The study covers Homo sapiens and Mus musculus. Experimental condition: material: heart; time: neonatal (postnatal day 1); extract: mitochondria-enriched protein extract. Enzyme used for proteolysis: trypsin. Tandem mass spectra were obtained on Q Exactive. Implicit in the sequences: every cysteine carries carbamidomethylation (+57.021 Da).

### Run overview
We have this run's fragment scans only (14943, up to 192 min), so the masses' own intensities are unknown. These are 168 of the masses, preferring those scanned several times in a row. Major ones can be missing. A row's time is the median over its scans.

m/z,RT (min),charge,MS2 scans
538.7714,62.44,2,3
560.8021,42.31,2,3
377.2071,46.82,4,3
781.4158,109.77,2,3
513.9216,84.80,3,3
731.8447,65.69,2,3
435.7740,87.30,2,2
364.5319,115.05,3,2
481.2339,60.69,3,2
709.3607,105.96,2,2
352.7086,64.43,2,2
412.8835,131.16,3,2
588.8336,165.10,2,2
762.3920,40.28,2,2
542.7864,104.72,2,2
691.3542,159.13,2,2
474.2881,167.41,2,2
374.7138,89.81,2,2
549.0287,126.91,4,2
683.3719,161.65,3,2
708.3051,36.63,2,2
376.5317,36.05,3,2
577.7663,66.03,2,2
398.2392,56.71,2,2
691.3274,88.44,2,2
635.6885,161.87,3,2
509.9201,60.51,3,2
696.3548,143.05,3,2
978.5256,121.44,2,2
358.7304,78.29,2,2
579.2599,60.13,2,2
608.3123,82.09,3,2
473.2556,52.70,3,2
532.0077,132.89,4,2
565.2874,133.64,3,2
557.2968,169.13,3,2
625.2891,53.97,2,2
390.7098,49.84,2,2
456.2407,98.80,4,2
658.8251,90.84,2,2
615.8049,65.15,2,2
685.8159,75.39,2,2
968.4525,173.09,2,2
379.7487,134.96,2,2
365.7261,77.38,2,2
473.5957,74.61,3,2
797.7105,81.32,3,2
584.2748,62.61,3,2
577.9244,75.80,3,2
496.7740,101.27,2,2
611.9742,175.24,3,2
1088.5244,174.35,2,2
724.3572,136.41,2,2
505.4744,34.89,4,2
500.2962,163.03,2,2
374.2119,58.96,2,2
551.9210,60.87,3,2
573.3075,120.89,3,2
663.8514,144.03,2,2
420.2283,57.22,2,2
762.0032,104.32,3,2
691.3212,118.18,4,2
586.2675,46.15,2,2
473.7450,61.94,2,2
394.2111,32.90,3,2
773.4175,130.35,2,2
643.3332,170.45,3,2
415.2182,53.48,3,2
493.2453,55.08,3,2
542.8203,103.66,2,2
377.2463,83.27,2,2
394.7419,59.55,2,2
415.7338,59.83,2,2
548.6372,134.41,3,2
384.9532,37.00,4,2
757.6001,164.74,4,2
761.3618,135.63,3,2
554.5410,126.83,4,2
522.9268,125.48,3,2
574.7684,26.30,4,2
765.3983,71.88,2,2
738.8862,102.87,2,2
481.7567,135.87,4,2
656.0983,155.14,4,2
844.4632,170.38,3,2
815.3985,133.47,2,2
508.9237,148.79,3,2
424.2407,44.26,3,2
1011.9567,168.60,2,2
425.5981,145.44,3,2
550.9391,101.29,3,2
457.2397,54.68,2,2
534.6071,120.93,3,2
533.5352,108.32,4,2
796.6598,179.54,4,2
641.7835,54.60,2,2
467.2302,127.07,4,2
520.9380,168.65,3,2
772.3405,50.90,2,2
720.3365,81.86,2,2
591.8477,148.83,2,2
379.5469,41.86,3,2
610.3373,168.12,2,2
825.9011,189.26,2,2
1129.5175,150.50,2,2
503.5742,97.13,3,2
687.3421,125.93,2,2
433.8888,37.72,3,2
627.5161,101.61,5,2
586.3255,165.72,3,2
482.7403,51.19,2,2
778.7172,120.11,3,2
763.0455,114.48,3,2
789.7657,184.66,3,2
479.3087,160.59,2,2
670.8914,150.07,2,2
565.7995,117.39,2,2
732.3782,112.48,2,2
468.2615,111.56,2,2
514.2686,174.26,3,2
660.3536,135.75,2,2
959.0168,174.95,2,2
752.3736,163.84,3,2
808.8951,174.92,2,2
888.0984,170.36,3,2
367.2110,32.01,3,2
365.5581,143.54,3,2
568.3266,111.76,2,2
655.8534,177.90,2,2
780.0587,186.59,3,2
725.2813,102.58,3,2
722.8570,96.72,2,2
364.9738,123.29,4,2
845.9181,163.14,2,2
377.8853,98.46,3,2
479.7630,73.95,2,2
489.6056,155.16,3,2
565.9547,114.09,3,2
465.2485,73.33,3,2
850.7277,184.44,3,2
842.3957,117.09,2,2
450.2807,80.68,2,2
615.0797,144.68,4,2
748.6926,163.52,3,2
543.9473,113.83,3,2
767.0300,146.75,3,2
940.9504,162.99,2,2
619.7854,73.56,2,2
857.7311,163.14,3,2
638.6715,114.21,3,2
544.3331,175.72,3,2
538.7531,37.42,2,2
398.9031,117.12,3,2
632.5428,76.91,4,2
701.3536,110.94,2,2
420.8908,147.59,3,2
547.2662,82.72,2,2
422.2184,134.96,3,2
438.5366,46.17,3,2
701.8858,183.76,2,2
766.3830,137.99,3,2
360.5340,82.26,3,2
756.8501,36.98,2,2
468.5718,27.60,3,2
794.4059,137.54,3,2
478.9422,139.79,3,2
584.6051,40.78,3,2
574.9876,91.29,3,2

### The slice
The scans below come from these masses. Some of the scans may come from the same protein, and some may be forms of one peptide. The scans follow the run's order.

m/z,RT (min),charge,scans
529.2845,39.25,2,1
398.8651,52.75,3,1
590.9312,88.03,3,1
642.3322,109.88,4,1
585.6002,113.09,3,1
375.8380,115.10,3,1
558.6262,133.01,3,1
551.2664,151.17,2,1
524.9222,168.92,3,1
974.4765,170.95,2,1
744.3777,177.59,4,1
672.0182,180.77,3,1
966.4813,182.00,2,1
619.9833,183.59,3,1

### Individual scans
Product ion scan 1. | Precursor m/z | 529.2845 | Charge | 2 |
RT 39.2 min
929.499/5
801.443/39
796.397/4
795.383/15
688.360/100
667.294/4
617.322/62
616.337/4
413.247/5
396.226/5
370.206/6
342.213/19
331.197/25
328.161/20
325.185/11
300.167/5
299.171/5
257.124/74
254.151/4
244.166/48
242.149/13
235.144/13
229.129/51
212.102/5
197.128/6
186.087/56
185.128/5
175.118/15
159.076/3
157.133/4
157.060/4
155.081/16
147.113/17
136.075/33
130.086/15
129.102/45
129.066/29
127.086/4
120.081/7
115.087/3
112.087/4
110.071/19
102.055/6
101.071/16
Matches:
  GAGAIAGASASPK	secure
Source protein: Desmoplakin (Dsp, E9Q557)
Fragment annotation: 101.07 a2, 129.07 b2, 129.10 y1-H2O, 130.09 y1-NH3, 147.11 y1, 157.13 internal AI-CO, 159.08 internal AS, 185.13 internal AI, 186.09 b3, 229.13 a4, 242.15 internal GAI, 244.17 y2, 257.12 b4, 331.20 y3, 342.21 a5, 370.21 b5, 617.32 y7, 688.36 y8, 796.40 b11-H2O, 801.44 y9, 929.50 y11

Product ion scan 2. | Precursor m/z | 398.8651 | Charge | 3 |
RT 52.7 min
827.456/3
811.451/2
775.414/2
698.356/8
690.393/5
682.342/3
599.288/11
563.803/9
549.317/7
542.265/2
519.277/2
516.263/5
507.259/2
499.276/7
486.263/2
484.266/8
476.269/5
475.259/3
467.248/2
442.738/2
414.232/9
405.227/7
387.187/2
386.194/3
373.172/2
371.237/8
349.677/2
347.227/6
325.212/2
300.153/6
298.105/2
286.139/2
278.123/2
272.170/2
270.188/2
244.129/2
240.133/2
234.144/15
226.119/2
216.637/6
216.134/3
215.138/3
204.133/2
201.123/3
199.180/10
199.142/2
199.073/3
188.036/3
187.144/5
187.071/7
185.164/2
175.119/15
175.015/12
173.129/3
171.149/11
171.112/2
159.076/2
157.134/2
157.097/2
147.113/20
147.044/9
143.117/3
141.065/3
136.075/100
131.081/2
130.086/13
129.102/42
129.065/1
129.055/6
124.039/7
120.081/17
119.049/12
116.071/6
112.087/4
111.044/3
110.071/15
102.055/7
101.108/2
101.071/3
Matches:
  YGM[Oxidation]HTLEISK	secure
Source protein: Myomesin-1 (Myom1, Q62234)
Fragment annotation: 101.11 imm K, 102.06 imm E, 110.07 imm H, 129.10 y1-H2O, 130.09 y1-NH3, 136.08 imm Y, 147.11 y1, 216.13 y2-H2O, 234.14 y2, 347.23 y3, 405.23 y7-H2O 2+, 414.23 y7 2+, 476.27 y4, 507.26 y9-H2O 2+, 516.26 y9 2+, 690.39 y6, 827.46 y7

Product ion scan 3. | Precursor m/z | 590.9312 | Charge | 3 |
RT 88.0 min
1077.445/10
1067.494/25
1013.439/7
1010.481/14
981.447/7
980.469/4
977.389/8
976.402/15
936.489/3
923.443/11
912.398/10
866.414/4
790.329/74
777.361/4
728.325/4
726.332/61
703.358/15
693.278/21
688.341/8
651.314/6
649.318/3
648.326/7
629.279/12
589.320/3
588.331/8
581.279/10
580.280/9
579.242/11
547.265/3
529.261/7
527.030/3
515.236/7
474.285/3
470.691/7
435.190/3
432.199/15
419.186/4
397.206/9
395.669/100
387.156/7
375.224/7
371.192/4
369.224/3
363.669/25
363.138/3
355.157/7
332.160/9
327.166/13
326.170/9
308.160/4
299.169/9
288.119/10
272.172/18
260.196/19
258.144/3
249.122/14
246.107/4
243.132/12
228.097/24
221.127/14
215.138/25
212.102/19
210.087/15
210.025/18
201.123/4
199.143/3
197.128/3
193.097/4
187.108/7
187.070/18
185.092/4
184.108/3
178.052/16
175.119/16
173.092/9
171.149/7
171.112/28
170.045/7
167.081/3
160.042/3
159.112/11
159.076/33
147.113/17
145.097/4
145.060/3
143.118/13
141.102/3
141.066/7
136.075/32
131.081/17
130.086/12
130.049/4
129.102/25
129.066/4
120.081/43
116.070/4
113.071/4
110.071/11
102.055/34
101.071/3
Matches:
  ASSVTTFTGEPNM[Oxidation]CPR	secure
Source protein: Cysteine-rich protein 2 (Crip2, Q9DCT8)
Fragment annotation: 102.06 imm E, 120.08 imm F, 131.08 a2, 141.07 b2-H2O, 159.08 b2, 175.12 y1, 228.10 b3-H2O, 246.11 b3, 272.17 y2, 288.12 internal TGE, 327.17 b4-H2O, 363.67 y6-CH4SO 2+, 387.16 y6-NH3 2+, 395.67 y6 2+, 432.20 y3, 515.24 y4-CH4SO, 529.26 b6-H2O, 547.27 b6, 579.24 y4, 629.28 y5-CH4SO, 693.28 y5, 726.33 y6-CH4SO, 790.33 y6, 912.40 y8-CH4SO, 976.40 y8, 981.45 b10, 1013.44 y9-CH4SO, 1077.45 y9

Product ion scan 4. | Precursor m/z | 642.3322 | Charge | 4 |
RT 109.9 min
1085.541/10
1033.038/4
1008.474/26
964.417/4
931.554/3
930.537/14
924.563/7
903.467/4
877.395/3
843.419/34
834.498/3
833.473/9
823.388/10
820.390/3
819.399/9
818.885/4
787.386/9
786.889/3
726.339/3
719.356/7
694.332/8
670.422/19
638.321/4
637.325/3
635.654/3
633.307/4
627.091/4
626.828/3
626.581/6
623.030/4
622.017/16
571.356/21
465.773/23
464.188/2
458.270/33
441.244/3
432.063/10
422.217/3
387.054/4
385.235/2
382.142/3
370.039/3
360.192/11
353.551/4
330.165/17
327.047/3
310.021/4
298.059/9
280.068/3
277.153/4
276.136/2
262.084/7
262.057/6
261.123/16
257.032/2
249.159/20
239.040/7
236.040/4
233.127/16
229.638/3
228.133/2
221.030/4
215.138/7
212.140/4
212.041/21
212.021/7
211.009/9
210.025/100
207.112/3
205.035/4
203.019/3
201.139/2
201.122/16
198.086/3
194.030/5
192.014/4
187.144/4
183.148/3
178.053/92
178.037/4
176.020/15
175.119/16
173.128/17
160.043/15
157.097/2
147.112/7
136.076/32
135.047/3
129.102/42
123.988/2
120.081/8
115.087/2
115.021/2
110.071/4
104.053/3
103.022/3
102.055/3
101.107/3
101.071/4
Matches:
  KM[Oxidation]NLGVGAYRDDNGKPYVLPSVR at M+1	probable
Source protein: Aspartate aminotransferase, mitochondrial (Got2, P05202)
Fragment annotation: 101.11 a1, 104.05 imm M, 136.08 imm Y, 175.12 y1, 212.14 b2-CH4SO, 229.64 y4 2+, 276.14 b2, 353.55 y9 3+, 441.24 y4-NH3, 458.27 y4, 465.77 y8 2+, 571.36 y5, 670.42 y6, 930.54 y8

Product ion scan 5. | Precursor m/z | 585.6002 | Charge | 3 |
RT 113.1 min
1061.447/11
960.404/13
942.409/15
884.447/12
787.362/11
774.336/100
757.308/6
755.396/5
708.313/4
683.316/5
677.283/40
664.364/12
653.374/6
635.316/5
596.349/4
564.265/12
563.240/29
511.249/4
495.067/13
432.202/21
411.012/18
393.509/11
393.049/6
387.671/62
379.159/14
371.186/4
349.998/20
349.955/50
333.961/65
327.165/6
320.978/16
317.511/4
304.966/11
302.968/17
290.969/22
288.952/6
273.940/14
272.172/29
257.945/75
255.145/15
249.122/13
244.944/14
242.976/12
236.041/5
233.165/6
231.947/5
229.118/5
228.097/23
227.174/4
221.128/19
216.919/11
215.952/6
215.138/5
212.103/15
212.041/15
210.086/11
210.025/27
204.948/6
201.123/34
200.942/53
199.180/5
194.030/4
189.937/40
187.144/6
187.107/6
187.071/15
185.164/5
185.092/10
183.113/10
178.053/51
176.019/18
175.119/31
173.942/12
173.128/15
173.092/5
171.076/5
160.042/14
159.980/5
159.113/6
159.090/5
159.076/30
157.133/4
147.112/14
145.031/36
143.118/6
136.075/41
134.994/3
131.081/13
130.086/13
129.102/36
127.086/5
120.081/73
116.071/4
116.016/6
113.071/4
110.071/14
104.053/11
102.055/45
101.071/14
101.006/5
Relative to scan 3, the neutral mass is about 15.99 Da lighter. Recurring here: scan 3's b2, y1, y2 and y3. Shifted by that mass, divided by the ion's charge: scan 3's y4 to 563.24, y5 to 677.28, y6 to 774.34, y6 2+ to 387.67, y8 to 960.40.
Matches:
  ASSVTTFTGEPNMCPR	secure
Source protein: Cysteine-rich protein 2 (Crip2, Q9DCT8)
Fragment annotation: 102.06 imm E, 104.05 imm M, 120.08 imm F, 131.08 a2, 159.08 b2, 175.12 y1, 228.10 b3-H2O, 255.15 y2-NH3, 272.17 y2, 327.17 b4-H2O, 379.16 y6-NH3 2+, 387.67 y6 2+, 432.20 y3, 563.24 y4, 677.28 y5, 757.31 y6-NH3, 774.34 y6, 960.40 y8, 1061.45 y9

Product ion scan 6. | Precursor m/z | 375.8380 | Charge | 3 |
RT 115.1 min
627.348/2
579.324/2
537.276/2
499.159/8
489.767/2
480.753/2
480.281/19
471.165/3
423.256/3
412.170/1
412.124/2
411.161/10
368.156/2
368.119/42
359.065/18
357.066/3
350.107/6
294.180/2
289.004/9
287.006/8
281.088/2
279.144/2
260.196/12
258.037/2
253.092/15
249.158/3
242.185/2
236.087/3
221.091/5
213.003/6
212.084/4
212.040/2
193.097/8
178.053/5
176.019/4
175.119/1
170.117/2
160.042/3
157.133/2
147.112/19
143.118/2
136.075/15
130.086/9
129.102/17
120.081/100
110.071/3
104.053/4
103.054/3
Matches:
  DHDMFGYIK	secure
Source protein: NADH dehydrogenase [ubiquinone] 1 subunit C2 (Ndufc2, Q9CQ54)
Fragment annotation: 104.05 imm M, 110.07 imm H, 120.08 imm F, 129.10 y1-H2O, 130.09 y1-NH3, 136.08 imm Y, 147.11 y1, 193.10 internal GY-CO, 221.09 internal GY, 242.19 y2-H2O, 253.09 b2, 260.20 y2, 350.11 b3-H2O, 368.12 b3, 368.16 internal FGY, 423.26 y3, 471.17 a4, 480.28 y4, 499.16 b4, 627.35 y5

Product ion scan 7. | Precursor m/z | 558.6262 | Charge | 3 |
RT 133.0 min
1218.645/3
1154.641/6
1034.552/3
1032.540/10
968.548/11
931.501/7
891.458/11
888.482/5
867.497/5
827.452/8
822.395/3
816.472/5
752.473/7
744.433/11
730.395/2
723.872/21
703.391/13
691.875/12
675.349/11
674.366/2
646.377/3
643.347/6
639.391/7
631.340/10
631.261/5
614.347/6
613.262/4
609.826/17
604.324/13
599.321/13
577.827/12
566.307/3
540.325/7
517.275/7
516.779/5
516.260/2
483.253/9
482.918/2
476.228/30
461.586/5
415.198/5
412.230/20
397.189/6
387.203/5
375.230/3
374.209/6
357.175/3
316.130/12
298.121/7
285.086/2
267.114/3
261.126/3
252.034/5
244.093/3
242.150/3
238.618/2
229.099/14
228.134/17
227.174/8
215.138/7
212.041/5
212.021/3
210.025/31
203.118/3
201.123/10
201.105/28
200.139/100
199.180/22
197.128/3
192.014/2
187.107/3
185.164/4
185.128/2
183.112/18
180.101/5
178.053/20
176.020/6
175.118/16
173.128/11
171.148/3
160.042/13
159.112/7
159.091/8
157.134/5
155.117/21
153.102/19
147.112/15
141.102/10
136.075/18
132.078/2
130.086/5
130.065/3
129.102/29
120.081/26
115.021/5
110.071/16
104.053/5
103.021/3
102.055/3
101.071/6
Matches:
  NLPMSVTDIVKPGM[Oxidation]R	secure
Source protein: DnaJ homolog subfamily B member 4 (Dnajb4, Q9D832)
Fragment annotation: 104.05 imm M, 175.12 y1, 200.14 a2, 228.13 b2, 238.62 y4 2+, 298.12 internal PMS-H2O, 316.13 internal PMS, 412.23 y4-CH4SO, 415.20 internal PMSV, 476.23 y4, 482.92 y13 3+, 516.78 y9 2+, 540.33 y5-CH4SO, 566.31 y10 2+, 577.83 y11-CH4SO 2+, 604.32 y5, 609.83 y11 2+, 639.39 y6-CH4SO, 643.35 y12-CH4SO 2+, 675.35 y12 2+, 691.88 y13-CH4SO 2+, 703.39 y6, 723.87 y13 2+, 752.47 y7-CH4SO, 816.47 y7, 867.50 y8-CH4SO, 931.50 y8, 968.55 y9-CH4SO, 1032.54 y9, 1218.65 y11

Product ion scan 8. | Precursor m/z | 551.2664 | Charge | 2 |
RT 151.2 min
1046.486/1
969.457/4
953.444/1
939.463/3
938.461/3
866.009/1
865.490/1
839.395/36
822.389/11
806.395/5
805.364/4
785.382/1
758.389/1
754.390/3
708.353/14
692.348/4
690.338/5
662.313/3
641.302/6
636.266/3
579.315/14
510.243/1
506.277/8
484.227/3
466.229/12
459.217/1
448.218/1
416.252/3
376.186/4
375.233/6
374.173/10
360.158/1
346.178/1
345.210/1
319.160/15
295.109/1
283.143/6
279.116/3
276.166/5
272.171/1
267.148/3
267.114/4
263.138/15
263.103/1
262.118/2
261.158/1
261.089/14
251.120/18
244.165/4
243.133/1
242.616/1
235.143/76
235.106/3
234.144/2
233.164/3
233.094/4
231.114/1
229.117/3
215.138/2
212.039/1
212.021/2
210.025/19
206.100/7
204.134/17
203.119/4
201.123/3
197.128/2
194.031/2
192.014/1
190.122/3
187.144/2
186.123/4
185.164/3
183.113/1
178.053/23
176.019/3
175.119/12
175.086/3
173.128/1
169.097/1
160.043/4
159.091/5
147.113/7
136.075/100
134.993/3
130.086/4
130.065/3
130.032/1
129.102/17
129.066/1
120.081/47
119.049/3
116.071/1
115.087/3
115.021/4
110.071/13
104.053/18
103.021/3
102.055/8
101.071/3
Matches:
  YVMELFDGK	secure
Source protein: Myomesin-1 (Myom1, Q62234)
Fragment annotation: 102.06 imm E, 104.05 imm M, 120.08 imm F, 129.10 y1-H2O, 130.09 y1-NH3, 136.08 imm Y, 147.11 y1, 186.12 y2-H2O, 203.12 internal VM-CO, 204.13 y2, 215.14 internal EL-CO, 231.11 internal VM, 233.09 internal ME-CO, 233.16 internal LF-CO, 235.11 internal FD-CO, 235.14 a2, 243.13 internal EL, 261.09 internal ME, 261.16 internal LF, 263.10 internal FD, 263.14 b2, 319.16 y3, 360.16 internal VME, 374.17 internal MEL, 376.19 internal LFD, 448.22 y4-H2O, 466.23 y4, 579.32 y5, 690.34 y6-H2O, 708.35 y6, 839.40 y7, 938.46 y8, 939.46 y8 M+1

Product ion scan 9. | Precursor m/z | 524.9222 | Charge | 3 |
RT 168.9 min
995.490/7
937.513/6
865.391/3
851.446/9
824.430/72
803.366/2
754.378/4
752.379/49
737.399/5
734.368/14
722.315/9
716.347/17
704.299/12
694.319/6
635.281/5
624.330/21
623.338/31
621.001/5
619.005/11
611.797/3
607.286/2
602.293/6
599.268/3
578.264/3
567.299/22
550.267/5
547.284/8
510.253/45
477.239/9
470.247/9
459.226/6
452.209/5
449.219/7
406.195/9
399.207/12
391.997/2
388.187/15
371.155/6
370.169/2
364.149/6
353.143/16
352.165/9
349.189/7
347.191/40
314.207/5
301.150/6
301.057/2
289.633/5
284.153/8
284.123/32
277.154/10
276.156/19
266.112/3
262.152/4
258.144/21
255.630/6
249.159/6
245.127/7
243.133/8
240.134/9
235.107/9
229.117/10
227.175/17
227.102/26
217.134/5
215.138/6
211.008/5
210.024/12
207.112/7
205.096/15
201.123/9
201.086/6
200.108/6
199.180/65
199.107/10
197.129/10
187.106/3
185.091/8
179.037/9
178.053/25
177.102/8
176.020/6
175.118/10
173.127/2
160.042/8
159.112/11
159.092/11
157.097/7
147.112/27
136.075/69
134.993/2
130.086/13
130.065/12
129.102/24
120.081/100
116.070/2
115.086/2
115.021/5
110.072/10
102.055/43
Matches:
  FGFPEGSVELYAEK	secure
Source protein: Small ribosomal subunit protein uS3 (Rps3, P62908)
Fragment annotation: 102.06 imm E, 120.08 imm F, 129.10 y1-H2O, 130.09 y1-NH3, 136.08 imm Y, 147.11 y1, 177.10 a2, 205.10 b2, 255.63 y4 2+, 258.14 y2-H2O, 266.11 internal PEG-H2O, 276.16 y2, 284.12 internal PEG, 347.19 y3, 352.17 b3, 364.15 internal YAE, 371.16 internal PEGS, 388.19 internal ELY-H2O, 406.20 internal ELY, 449.22 b4, 510.25 y4, 550.27 a5, 578.26 b5, 599.27 internal PEGSVE, 602.29 y11-H2O 2+, 607.29 a6, 623.34 y5, 635.28 b6, 694.32 a7, 704.30 b7-H2O, 722.32 b7, 734.37 y6-H2O, 752.38 y6, 803.37 b8-H2O, 851.45 y7, 995.49 y9
Probably co-isolated: LISLFQAMK (2+, m/z 525.80): 227.18 b2, 314.21 b3, 349.19 y3, 737.40 y6, 824.43 y7, 937.51 y8

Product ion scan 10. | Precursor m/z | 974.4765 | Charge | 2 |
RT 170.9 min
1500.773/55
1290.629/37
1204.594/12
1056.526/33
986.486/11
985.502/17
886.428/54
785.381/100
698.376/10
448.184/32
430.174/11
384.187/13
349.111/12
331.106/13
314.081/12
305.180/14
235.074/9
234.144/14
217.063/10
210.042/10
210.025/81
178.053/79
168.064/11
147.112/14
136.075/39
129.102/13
Matches:
  GGVSM[Oxidation]PLSFAVTPYGYASK	secure
Source protein: Myomesin-1 (Myom1, Q62234)
Fragment annotation: 129.10 y1-H2O, 136.08 imm Y, 147.11 y1, 217.06 internal SM[Oxidation]-H2O, 234.14 y2, 235.07 internal SM[Oxidation], 305.18 y3, 384.19 b5-CH4SO, 430.17 b5-H2O, 448.18 b5, 785.38 y7, 886.43 y8, 985.50 y9, 1056.53 y10, 1290.63 y12, 1500.77 y14

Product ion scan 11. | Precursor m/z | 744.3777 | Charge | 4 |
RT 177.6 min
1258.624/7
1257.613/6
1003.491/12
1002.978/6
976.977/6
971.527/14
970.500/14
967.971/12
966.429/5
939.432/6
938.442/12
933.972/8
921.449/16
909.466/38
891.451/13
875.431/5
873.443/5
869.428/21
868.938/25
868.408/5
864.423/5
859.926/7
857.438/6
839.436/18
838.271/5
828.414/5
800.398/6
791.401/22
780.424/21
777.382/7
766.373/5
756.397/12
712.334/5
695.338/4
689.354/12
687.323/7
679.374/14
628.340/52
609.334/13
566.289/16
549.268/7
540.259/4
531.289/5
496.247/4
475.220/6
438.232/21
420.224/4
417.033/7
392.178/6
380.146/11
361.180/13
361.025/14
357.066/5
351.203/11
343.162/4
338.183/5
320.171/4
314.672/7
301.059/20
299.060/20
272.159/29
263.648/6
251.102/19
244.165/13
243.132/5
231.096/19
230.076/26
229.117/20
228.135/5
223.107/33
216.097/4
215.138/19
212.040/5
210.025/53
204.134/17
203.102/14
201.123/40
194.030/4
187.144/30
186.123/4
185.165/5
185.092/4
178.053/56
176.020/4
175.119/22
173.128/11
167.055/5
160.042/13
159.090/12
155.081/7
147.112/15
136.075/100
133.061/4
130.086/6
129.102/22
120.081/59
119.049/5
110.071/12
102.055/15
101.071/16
Matches:
  LTHSGIFTLYSYRDPNSIETLQSFGK	secure
Source protein: Presequence protease, mitochondrial (Pitrm1, Q8K411)
Fragment annotation: 101.07 imm Q, 102.06 imm E, 110.07 imm H, 120.08 imm F, 129.10 y1-H2O, 130.09 y1-NH3, 136.08 imm Y, 147.11 y1, 186.12 y2-H2O, 187.14 a2, 204.13 y2, 215.14 b2, 351.20 y3, 420.22 y4-H2O, 438.23 y4, 496.25 b5, 549.27 y5-NH3, 566.29 y5, 609.33 b6, 679.37 y6, 689.35 b18 3+, 756.40 b7, 780.42 y7, 839.44 b8-H2O, 857.44 b8, 868.94 y15-H2O 2+, 869.43 y15-NH3 2+, 875.43 b23 3+, 891.45 y8-H2O, 909.47 y8, 921.45 y16 2+, 967.97 b17-H2O 2+, 976.98 b17 2+, 1002.98 y17 2+
Probably co-isolated: DLYANTVLSGGTTM[Oxidation]YPGIADR (3+, m/z 744.36): 175.12 y1, 229.12 b2, 361.18 y3, 392.18 b3, 531.29 y5, 628.34 y6, 791.40 y7, 938.44 y8

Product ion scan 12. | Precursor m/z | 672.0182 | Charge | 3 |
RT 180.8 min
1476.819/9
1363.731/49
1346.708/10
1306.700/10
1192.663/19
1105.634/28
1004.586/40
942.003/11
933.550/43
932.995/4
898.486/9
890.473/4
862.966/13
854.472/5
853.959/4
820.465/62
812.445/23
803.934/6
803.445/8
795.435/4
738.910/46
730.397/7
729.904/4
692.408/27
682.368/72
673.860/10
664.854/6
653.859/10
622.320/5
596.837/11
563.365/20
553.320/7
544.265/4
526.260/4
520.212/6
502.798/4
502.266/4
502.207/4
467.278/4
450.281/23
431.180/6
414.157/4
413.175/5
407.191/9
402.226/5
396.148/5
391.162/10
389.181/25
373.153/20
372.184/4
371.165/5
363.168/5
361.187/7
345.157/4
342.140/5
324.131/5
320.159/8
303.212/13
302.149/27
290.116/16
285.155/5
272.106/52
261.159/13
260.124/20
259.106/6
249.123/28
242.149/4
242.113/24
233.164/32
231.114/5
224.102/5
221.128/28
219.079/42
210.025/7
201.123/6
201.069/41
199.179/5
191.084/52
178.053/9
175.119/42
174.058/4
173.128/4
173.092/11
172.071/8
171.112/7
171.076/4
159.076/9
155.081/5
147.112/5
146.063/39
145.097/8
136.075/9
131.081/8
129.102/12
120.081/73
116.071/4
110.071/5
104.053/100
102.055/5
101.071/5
Matches:
  MSATFIGNSTAIQELFKR	secure
Source protein: Tubulin beta-4B chain (Tubb4b, P68372) (or a close relative)
Fragment annotation: 101.07 imm Q, 102.06 imm E, 104.05 imm M, 120.08 imm F, 131.08 internal SA-CO, 145.10 internal AT-CO, 155.08 internal AT-H2O, 159.08 internal SA, 171.11 internal IG, 172.07 internal GN, 173.09 internal AT, 175.12 y1, 191.08 a2, 201.07 b2-H2O, 219.08 b2, 221.13 internal TF-CO, 231.11 internal TF-H2O, 233.16 internal FI-CO, 242.11 internal SAT-H2O, 242.15 internal IQ, 249.12 internal TF, 260.12 internal SAT, 261.16 internal FI, 272.11 b3-H2O, 285.16 internal IGN, 290.12 b3, 302.15 internal ATF-H2O, 303.21 y2, 320.16 internal ATF, 363.17 a4, 372.18 internal IGNS, 373.15 b4-H2O, 391.16 b4, 402.23 y6-NH3 2+, 407.19 internal SATF, 450.28 y3, 467.28 y7 2+, 502.80 y8 2+, 553.32 y9 2+, 563.37 y4, 596.84 y10 2+, 653.86 y11 2+, 673.86 y12-NH3 2+, 682.37 y12 2+, 692.41 y5, 729.90 y13-H2O 2+, 730.40 y13-NH3 2+, 738.91 y13 2+, 803.45 y6-NH3, 803.93 y14-NH3 2+, 812.45 y14 2+, 820.47 y6, 853.96 y15-H2O 2+, 862.97 y15 2+, 898.49 y16 2+, 933.00 y17-H2O 2+, 933.55 y7, 942.00 y17 2+, 1004.59 y8, 1105.63 y9, 1192.66 y10, 1306.70 y11, 1346.71 y12-NH3, 1363.73 y12, 1476.82 y13

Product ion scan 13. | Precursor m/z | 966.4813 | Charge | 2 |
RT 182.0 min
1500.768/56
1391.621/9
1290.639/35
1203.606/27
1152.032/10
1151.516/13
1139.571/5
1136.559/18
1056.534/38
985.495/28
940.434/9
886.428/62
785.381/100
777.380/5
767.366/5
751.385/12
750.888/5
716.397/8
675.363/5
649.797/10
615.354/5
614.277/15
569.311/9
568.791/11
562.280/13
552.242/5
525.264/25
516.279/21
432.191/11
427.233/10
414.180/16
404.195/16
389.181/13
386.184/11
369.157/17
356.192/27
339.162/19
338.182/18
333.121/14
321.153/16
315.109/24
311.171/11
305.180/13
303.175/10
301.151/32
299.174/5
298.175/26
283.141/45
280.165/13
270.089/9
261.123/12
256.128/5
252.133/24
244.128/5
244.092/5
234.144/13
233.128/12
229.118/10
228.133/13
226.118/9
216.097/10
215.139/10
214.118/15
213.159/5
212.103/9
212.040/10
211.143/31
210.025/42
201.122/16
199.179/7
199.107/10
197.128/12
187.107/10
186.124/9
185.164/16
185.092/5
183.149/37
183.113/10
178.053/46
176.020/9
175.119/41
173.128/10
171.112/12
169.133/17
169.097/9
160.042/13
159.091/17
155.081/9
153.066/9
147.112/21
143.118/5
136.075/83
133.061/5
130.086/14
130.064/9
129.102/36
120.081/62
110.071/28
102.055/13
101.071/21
Against scan 10, this peptide measures about 15.99 Da lighter. The peaks in common include scan 10's y2, y3, y7, y8, y9, y10, y12 and y14. Moved by the same mass: scan 10's b5 to 432.19.
Matches:
  GGVSMPLSFAVTPYGYASK	secure
Source protein: Myomesin-1 (Myom1, Q62234)
Fragment annotation: 120.08 imm F, 129.10 y1-H2O, 130.09 y1-NH3, 136.08 imm Y, 147.11 y1, 186.12 a3, 214.12 b3, 226.12 internal GVS-H2O, 234.14 y2, 244.13 internal GVS, 280.17 internal PLS-H2O, 283.14 b4-H2O, 298.18 internal PLS, 301.15 b4, 305.18 y3, 404.20 a5, 414.18 b5-H2O, 432.19 b5, 516.28 internal PLSFA, 525.26 y5, 552.24 internal PYGYA, 750.89 y14 2+, 767.37 y7-H2O, 785.38 y7, 886.43 y8, 985.50 y9, 1056.53 y10, 1203.61 y11, 1290.64 y12, 1500.77 y14

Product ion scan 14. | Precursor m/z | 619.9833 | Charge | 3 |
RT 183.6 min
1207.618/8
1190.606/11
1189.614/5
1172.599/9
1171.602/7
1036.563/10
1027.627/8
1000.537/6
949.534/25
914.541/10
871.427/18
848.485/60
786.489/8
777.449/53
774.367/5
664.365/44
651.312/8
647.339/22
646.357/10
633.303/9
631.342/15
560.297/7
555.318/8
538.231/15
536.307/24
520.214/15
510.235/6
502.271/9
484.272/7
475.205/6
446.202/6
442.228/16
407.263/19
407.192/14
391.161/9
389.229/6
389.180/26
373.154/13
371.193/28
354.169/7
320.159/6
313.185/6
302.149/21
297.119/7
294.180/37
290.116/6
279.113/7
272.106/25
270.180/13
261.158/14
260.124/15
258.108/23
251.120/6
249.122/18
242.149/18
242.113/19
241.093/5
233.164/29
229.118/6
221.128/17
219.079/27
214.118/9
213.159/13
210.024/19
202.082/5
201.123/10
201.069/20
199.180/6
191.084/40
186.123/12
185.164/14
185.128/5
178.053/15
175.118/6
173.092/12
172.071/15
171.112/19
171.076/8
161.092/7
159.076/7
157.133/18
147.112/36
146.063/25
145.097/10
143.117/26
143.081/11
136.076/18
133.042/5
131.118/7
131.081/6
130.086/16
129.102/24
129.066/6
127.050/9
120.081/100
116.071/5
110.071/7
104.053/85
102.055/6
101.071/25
Relative to scan 12, the neutral mass is about 156.10 Da lighter. Recurring here: that scan's b2, b3 and b4. Shifted by that mass: that scan's y2 to 147.11 (y1 here), y3 to 294.18 (y2 here), y4 to 407.26 (y3 here), y5 to 536.31 (y4 here), y6 to 664.37 (y5 here).
Matches:
  MSATFIGNSTAIQELFK	probable
  M[Oxidation]AATFIGNSTAIQELFK	outside chance
Different peptides fit this precursor.
Source protein: Tubulin beta-4B chain (Tubb4b, P68372) (or a close relative)
Fragment annotation (first sequence): 101.07 imm Q, 102.06 imm E, 104.05 imm M, 120.08 imm F, 129.10 y1-H2O, 130.09 y1-NH3, 131.08 internal SA-CO, 143.12 internal IG-CO, 145.10 internal AT-CO, 147.11 y1, 157.13 internal AI-CO, 159.08 internal SA, 171.11 internal IG, 172.07 internal GN, 173.09 internal AT, 185.13 internal AI, 191.08 a2, 201.07 b2-H2O, 202.08 internal NS, 219.08 b2, 221.13 internal TF-CO, 233.16 internal FI-CO, 242.11 internal SAT-H2O, 242.15 internal IQ, 249.12 internal TF, 258.11 internal QE, 260.12 internal SAT, 261.16 internal FI, 272.11 b3-H2O, 290.12 b3, 294.18 y2, 302.15 internal ATF-H2O, 313.19 internal AIQ, 320.16 internal ATF, 371.19 internal IQE, 373.15 b4-H2O, 389.23 y6 2+, 391.16 b4, 407.19 internal SATF, 407.26 y3, 442.23 internal AIQE, 484.27 internal IQEL, 510.24 a5, 536.31 y4, 538.23 b5, 633.30 b6-H2O, 646.36 y5-H2O, 647.34 y5-NH3, 651.31 b6, 664.37 y5, 777.45 y6, 848.49 y7, 949.53 y8, 1036.56 y9, 1189.61 y11-H2O, 1190.61 y11-NH3, 1207.62 y11

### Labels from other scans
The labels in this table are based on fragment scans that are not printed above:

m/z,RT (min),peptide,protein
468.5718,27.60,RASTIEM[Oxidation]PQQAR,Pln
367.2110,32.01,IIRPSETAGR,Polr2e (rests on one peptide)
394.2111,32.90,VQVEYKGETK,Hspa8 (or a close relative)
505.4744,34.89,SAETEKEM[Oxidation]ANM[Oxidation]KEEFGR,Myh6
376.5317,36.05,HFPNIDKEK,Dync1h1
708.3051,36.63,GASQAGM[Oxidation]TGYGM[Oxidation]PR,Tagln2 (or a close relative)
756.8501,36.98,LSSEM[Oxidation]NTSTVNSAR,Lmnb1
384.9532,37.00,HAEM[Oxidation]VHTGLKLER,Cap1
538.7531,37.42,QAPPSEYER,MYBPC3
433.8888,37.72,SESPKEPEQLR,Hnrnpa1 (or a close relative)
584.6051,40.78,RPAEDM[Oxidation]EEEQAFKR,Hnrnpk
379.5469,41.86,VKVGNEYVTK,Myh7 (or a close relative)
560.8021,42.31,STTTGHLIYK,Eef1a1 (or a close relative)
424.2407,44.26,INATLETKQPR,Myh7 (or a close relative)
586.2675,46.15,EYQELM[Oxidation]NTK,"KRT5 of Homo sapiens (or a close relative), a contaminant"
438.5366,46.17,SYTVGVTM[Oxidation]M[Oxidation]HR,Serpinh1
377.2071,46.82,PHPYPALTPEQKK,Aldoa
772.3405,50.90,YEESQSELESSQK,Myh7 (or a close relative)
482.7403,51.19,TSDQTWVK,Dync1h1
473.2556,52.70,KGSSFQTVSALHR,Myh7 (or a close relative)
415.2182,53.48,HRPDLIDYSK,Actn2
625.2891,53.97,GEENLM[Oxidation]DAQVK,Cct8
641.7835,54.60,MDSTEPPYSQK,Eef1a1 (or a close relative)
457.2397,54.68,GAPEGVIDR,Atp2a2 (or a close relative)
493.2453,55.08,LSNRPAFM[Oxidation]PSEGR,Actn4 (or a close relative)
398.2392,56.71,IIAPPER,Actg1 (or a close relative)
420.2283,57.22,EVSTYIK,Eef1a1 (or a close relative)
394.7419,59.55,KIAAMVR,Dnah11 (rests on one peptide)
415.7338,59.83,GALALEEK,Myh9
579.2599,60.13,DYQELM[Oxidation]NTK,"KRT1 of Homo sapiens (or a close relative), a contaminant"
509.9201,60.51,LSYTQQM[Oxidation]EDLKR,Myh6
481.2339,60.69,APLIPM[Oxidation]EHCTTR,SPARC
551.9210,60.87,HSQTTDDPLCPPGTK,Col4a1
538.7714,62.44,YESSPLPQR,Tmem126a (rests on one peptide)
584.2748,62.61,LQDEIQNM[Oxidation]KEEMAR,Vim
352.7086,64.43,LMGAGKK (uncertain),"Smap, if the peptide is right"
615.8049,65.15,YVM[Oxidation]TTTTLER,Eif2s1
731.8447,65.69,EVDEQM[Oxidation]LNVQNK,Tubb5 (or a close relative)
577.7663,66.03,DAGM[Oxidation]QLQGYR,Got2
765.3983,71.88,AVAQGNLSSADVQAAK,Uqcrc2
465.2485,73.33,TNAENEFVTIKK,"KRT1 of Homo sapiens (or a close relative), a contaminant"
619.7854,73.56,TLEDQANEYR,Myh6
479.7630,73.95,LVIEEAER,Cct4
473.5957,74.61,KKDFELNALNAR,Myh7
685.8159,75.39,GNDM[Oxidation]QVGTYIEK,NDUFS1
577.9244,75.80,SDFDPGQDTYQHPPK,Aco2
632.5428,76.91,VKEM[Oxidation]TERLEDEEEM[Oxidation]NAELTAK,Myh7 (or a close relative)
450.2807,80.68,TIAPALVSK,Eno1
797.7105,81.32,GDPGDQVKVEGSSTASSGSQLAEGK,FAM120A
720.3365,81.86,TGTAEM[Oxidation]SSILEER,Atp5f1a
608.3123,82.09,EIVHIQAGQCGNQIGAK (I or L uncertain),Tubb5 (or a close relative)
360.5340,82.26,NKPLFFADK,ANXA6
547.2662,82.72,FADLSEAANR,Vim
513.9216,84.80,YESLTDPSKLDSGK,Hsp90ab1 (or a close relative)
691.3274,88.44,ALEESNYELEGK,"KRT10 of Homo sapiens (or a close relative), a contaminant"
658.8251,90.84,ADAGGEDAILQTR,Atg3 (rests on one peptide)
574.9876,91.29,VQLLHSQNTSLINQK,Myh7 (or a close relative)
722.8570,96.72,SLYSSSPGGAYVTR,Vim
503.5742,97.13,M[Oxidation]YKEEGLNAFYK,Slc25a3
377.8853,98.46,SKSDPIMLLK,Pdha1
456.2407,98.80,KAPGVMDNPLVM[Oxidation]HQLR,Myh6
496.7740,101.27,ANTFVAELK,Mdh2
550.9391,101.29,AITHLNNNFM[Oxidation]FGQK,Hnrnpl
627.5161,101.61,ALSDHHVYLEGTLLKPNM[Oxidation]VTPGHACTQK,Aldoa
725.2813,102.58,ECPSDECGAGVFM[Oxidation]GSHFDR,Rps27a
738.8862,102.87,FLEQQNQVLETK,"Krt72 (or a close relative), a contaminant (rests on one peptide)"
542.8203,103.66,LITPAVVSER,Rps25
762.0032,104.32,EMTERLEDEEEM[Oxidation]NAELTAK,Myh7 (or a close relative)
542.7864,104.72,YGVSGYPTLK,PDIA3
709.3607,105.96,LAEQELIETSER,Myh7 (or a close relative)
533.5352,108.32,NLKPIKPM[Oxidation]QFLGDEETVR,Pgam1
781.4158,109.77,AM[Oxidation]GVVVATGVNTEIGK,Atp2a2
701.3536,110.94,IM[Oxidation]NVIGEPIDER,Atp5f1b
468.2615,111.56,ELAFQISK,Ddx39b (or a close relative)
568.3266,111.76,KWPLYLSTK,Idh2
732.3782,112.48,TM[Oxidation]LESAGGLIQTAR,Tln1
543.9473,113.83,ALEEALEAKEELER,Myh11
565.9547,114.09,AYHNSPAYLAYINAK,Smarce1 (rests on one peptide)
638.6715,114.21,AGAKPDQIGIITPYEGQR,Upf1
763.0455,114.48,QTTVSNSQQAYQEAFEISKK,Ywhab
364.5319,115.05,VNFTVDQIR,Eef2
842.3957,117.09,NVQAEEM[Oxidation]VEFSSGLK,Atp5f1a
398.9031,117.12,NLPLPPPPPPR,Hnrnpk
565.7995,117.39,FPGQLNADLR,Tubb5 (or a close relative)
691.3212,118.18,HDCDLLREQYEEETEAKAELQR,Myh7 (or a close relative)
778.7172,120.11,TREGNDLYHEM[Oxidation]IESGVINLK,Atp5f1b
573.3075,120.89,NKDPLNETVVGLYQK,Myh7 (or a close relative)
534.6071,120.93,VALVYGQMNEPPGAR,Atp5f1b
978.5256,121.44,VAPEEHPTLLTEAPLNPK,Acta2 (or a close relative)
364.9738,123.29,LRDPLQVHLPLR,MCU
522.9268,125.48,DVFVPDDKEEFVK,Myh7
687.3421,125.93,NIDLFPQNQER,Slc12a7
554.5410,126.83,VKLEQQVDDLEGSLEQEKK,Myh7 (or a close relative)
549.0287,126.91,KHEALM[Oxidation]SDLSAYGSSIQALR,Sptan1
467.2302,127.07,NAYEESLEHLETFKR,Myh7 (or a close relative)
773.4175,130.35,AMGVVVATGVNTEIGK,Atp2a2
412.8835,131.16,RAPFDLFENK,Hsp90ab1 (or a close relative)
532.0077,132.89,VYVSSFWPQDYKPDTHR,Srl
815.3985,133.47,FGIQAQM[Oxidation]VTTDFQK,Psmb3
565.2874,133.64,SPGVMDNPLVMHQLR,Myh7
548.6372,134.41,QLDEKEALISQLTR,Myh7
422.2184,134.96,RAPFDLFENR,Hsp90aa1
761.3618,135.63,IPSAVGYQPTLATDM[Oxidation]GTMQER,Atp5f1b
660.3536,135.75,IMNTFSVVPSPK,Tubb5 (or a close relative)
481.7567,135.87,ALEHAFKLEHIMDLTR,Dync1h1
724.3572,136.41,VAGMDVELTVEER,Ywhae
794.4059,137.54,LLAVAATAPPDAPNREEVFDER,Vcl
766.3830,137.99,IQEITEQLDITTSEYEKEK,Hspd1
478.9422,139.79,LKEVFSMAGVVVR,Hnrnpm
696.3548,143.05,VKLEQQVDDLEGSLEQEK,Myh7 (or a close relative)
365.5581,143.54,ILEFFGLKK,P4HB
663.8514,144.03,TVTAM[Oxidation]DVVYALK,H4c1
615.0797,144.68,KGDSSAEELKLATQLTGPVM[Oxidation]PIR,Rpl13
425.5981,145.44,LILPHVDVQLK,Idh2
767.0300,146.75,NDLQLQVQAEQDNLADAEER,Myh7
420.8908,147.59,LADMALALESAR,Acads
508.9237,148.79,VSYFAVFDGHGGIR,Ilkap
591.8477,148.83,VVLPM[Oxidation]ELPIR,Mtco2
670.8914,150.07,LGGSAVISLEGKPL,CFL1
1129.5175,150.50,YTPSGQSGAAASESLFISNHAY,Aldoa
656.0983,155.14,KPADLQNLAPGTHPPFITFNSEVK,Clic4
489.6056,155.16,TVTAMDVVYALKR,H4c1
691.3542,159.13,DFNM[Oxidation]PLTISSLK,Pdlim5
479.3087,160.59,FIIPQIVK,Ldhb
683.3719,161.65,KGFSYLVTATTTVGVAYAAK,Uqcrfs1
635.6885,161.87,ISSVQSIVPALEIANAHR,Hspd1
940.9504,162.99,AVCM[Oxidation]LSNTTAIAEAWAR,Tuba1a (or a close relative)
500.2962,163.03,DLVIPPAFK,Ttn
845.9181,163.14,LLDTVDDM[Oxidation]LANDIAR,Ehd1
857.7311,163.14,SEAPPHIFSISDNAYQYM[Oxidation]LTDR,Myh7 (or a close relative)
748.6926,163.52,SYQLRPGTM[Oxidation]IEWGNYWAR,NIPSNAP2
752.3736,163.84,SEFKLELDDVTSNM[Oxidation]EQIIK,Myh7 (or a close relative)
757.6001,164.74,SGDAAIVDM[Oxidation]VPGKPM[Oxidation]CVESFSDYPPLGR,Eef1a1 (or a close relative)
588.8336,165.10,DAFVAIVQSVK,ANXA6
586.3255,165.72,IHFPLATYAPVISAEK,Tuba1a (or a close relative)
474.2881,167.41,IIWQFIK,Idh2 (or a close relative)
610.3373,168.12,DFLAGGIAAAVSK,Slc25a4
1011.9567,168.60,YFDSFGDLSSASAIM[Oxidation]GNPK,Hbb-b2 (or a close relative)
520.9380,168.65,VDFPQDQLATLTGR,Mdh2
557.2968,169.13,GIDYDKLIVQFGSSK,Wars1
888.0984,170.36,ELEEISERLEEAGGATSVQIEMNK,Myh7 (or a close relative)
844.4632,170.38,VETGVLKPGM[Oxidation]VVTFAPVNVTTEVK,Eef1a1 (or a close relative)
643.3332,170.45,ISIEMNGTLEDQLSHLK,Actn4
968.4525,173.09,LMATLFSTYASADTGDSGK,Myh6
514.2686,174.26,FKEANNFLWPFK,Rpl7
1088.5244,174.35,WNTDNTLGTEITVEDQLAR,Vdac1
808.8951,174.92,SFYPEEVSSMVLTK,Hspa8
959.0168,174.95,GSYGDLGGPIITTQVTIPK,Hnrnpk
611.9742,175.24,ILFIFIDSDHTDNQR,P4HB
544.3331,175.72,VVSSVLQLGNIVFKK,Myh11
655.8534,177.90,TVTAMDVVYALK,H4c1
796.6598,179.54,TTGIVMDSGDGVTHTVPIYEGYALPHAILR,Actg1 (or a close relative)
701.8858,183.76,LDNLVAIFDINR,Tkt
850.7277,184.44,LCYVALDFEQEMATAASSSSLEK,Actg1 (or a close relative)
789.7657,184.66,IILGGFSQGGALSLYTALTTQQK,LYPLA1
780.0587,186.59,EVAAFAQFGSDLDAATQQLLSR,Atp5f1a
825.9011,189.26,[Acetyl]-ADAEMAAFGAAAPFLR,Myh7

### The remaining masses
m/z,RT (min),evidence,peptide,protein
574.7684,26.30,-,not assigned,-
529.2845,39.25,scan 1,GAGAIAGASASPK,Dsp
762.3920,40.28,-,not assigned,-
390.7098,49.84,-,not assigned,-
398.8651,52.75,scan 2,YGM[Oxidation]HTLEISK,Myom1
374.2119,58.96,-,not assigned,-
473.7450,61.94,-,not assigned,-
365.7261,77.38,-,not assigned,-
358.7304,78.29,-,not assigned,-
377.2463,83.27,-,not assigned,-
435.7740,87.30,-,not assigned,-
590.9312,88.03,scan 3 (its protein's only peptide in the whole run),ASSVTTFTGEPNM[Oxidation]CPR,Crip2 (rests on one peptide)
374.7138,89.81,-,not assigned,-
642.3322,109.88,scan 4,KM[Oxidation]NLGVGAYRDDNGKPYVLPSVR at M+1,Got2
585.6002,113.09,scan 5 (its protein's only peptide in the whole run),ASSVTTFTGEPNMCPR,Crip2 (rests on one peptide)
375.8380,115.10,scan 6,DHDMFGYIK,Ndufc2
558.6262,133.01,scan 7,NLPMSVTDIVKPGM[Oxidation]R,Dnajb4
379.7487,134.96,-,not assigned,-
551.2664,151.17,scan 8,YVMELFDGK,Myom1
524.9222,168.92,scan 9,FGFPEGSVELYAEK,Rps3
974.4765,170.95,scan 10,GGVSM[Oxidation]PLSFAVTPYGYASK,Myom1
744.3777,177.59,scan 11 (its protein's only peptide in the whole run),LTHSGIFTLYSYRDPNSIETLQSFGK,Pitrm1 (rests on one peptide)
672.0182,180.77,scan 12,MSATFIGNSTAIQELFKR,Tubb4b (or a close relative)
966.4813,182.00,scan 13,GGVSMPLSFAVTPYGYASK,Myom1
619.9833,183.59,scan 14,MSATFIGNSTAIQELFK,Tubb4b (or a close relative)

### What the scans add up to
- Scans 2, 8, 10 and 13: 3 peptides of Myomesin-1 (Myom1, Q62234). These scans cover residues 313-322, 364-382 and 1511-1519 of its 1667 residues.
- Scans 12 and 14: 2 peptides of Tubulin beta-4B chain (Tubb4b, P68372). These scans cover residues 363-380 of its 445 residues. Each could also come from a close relative.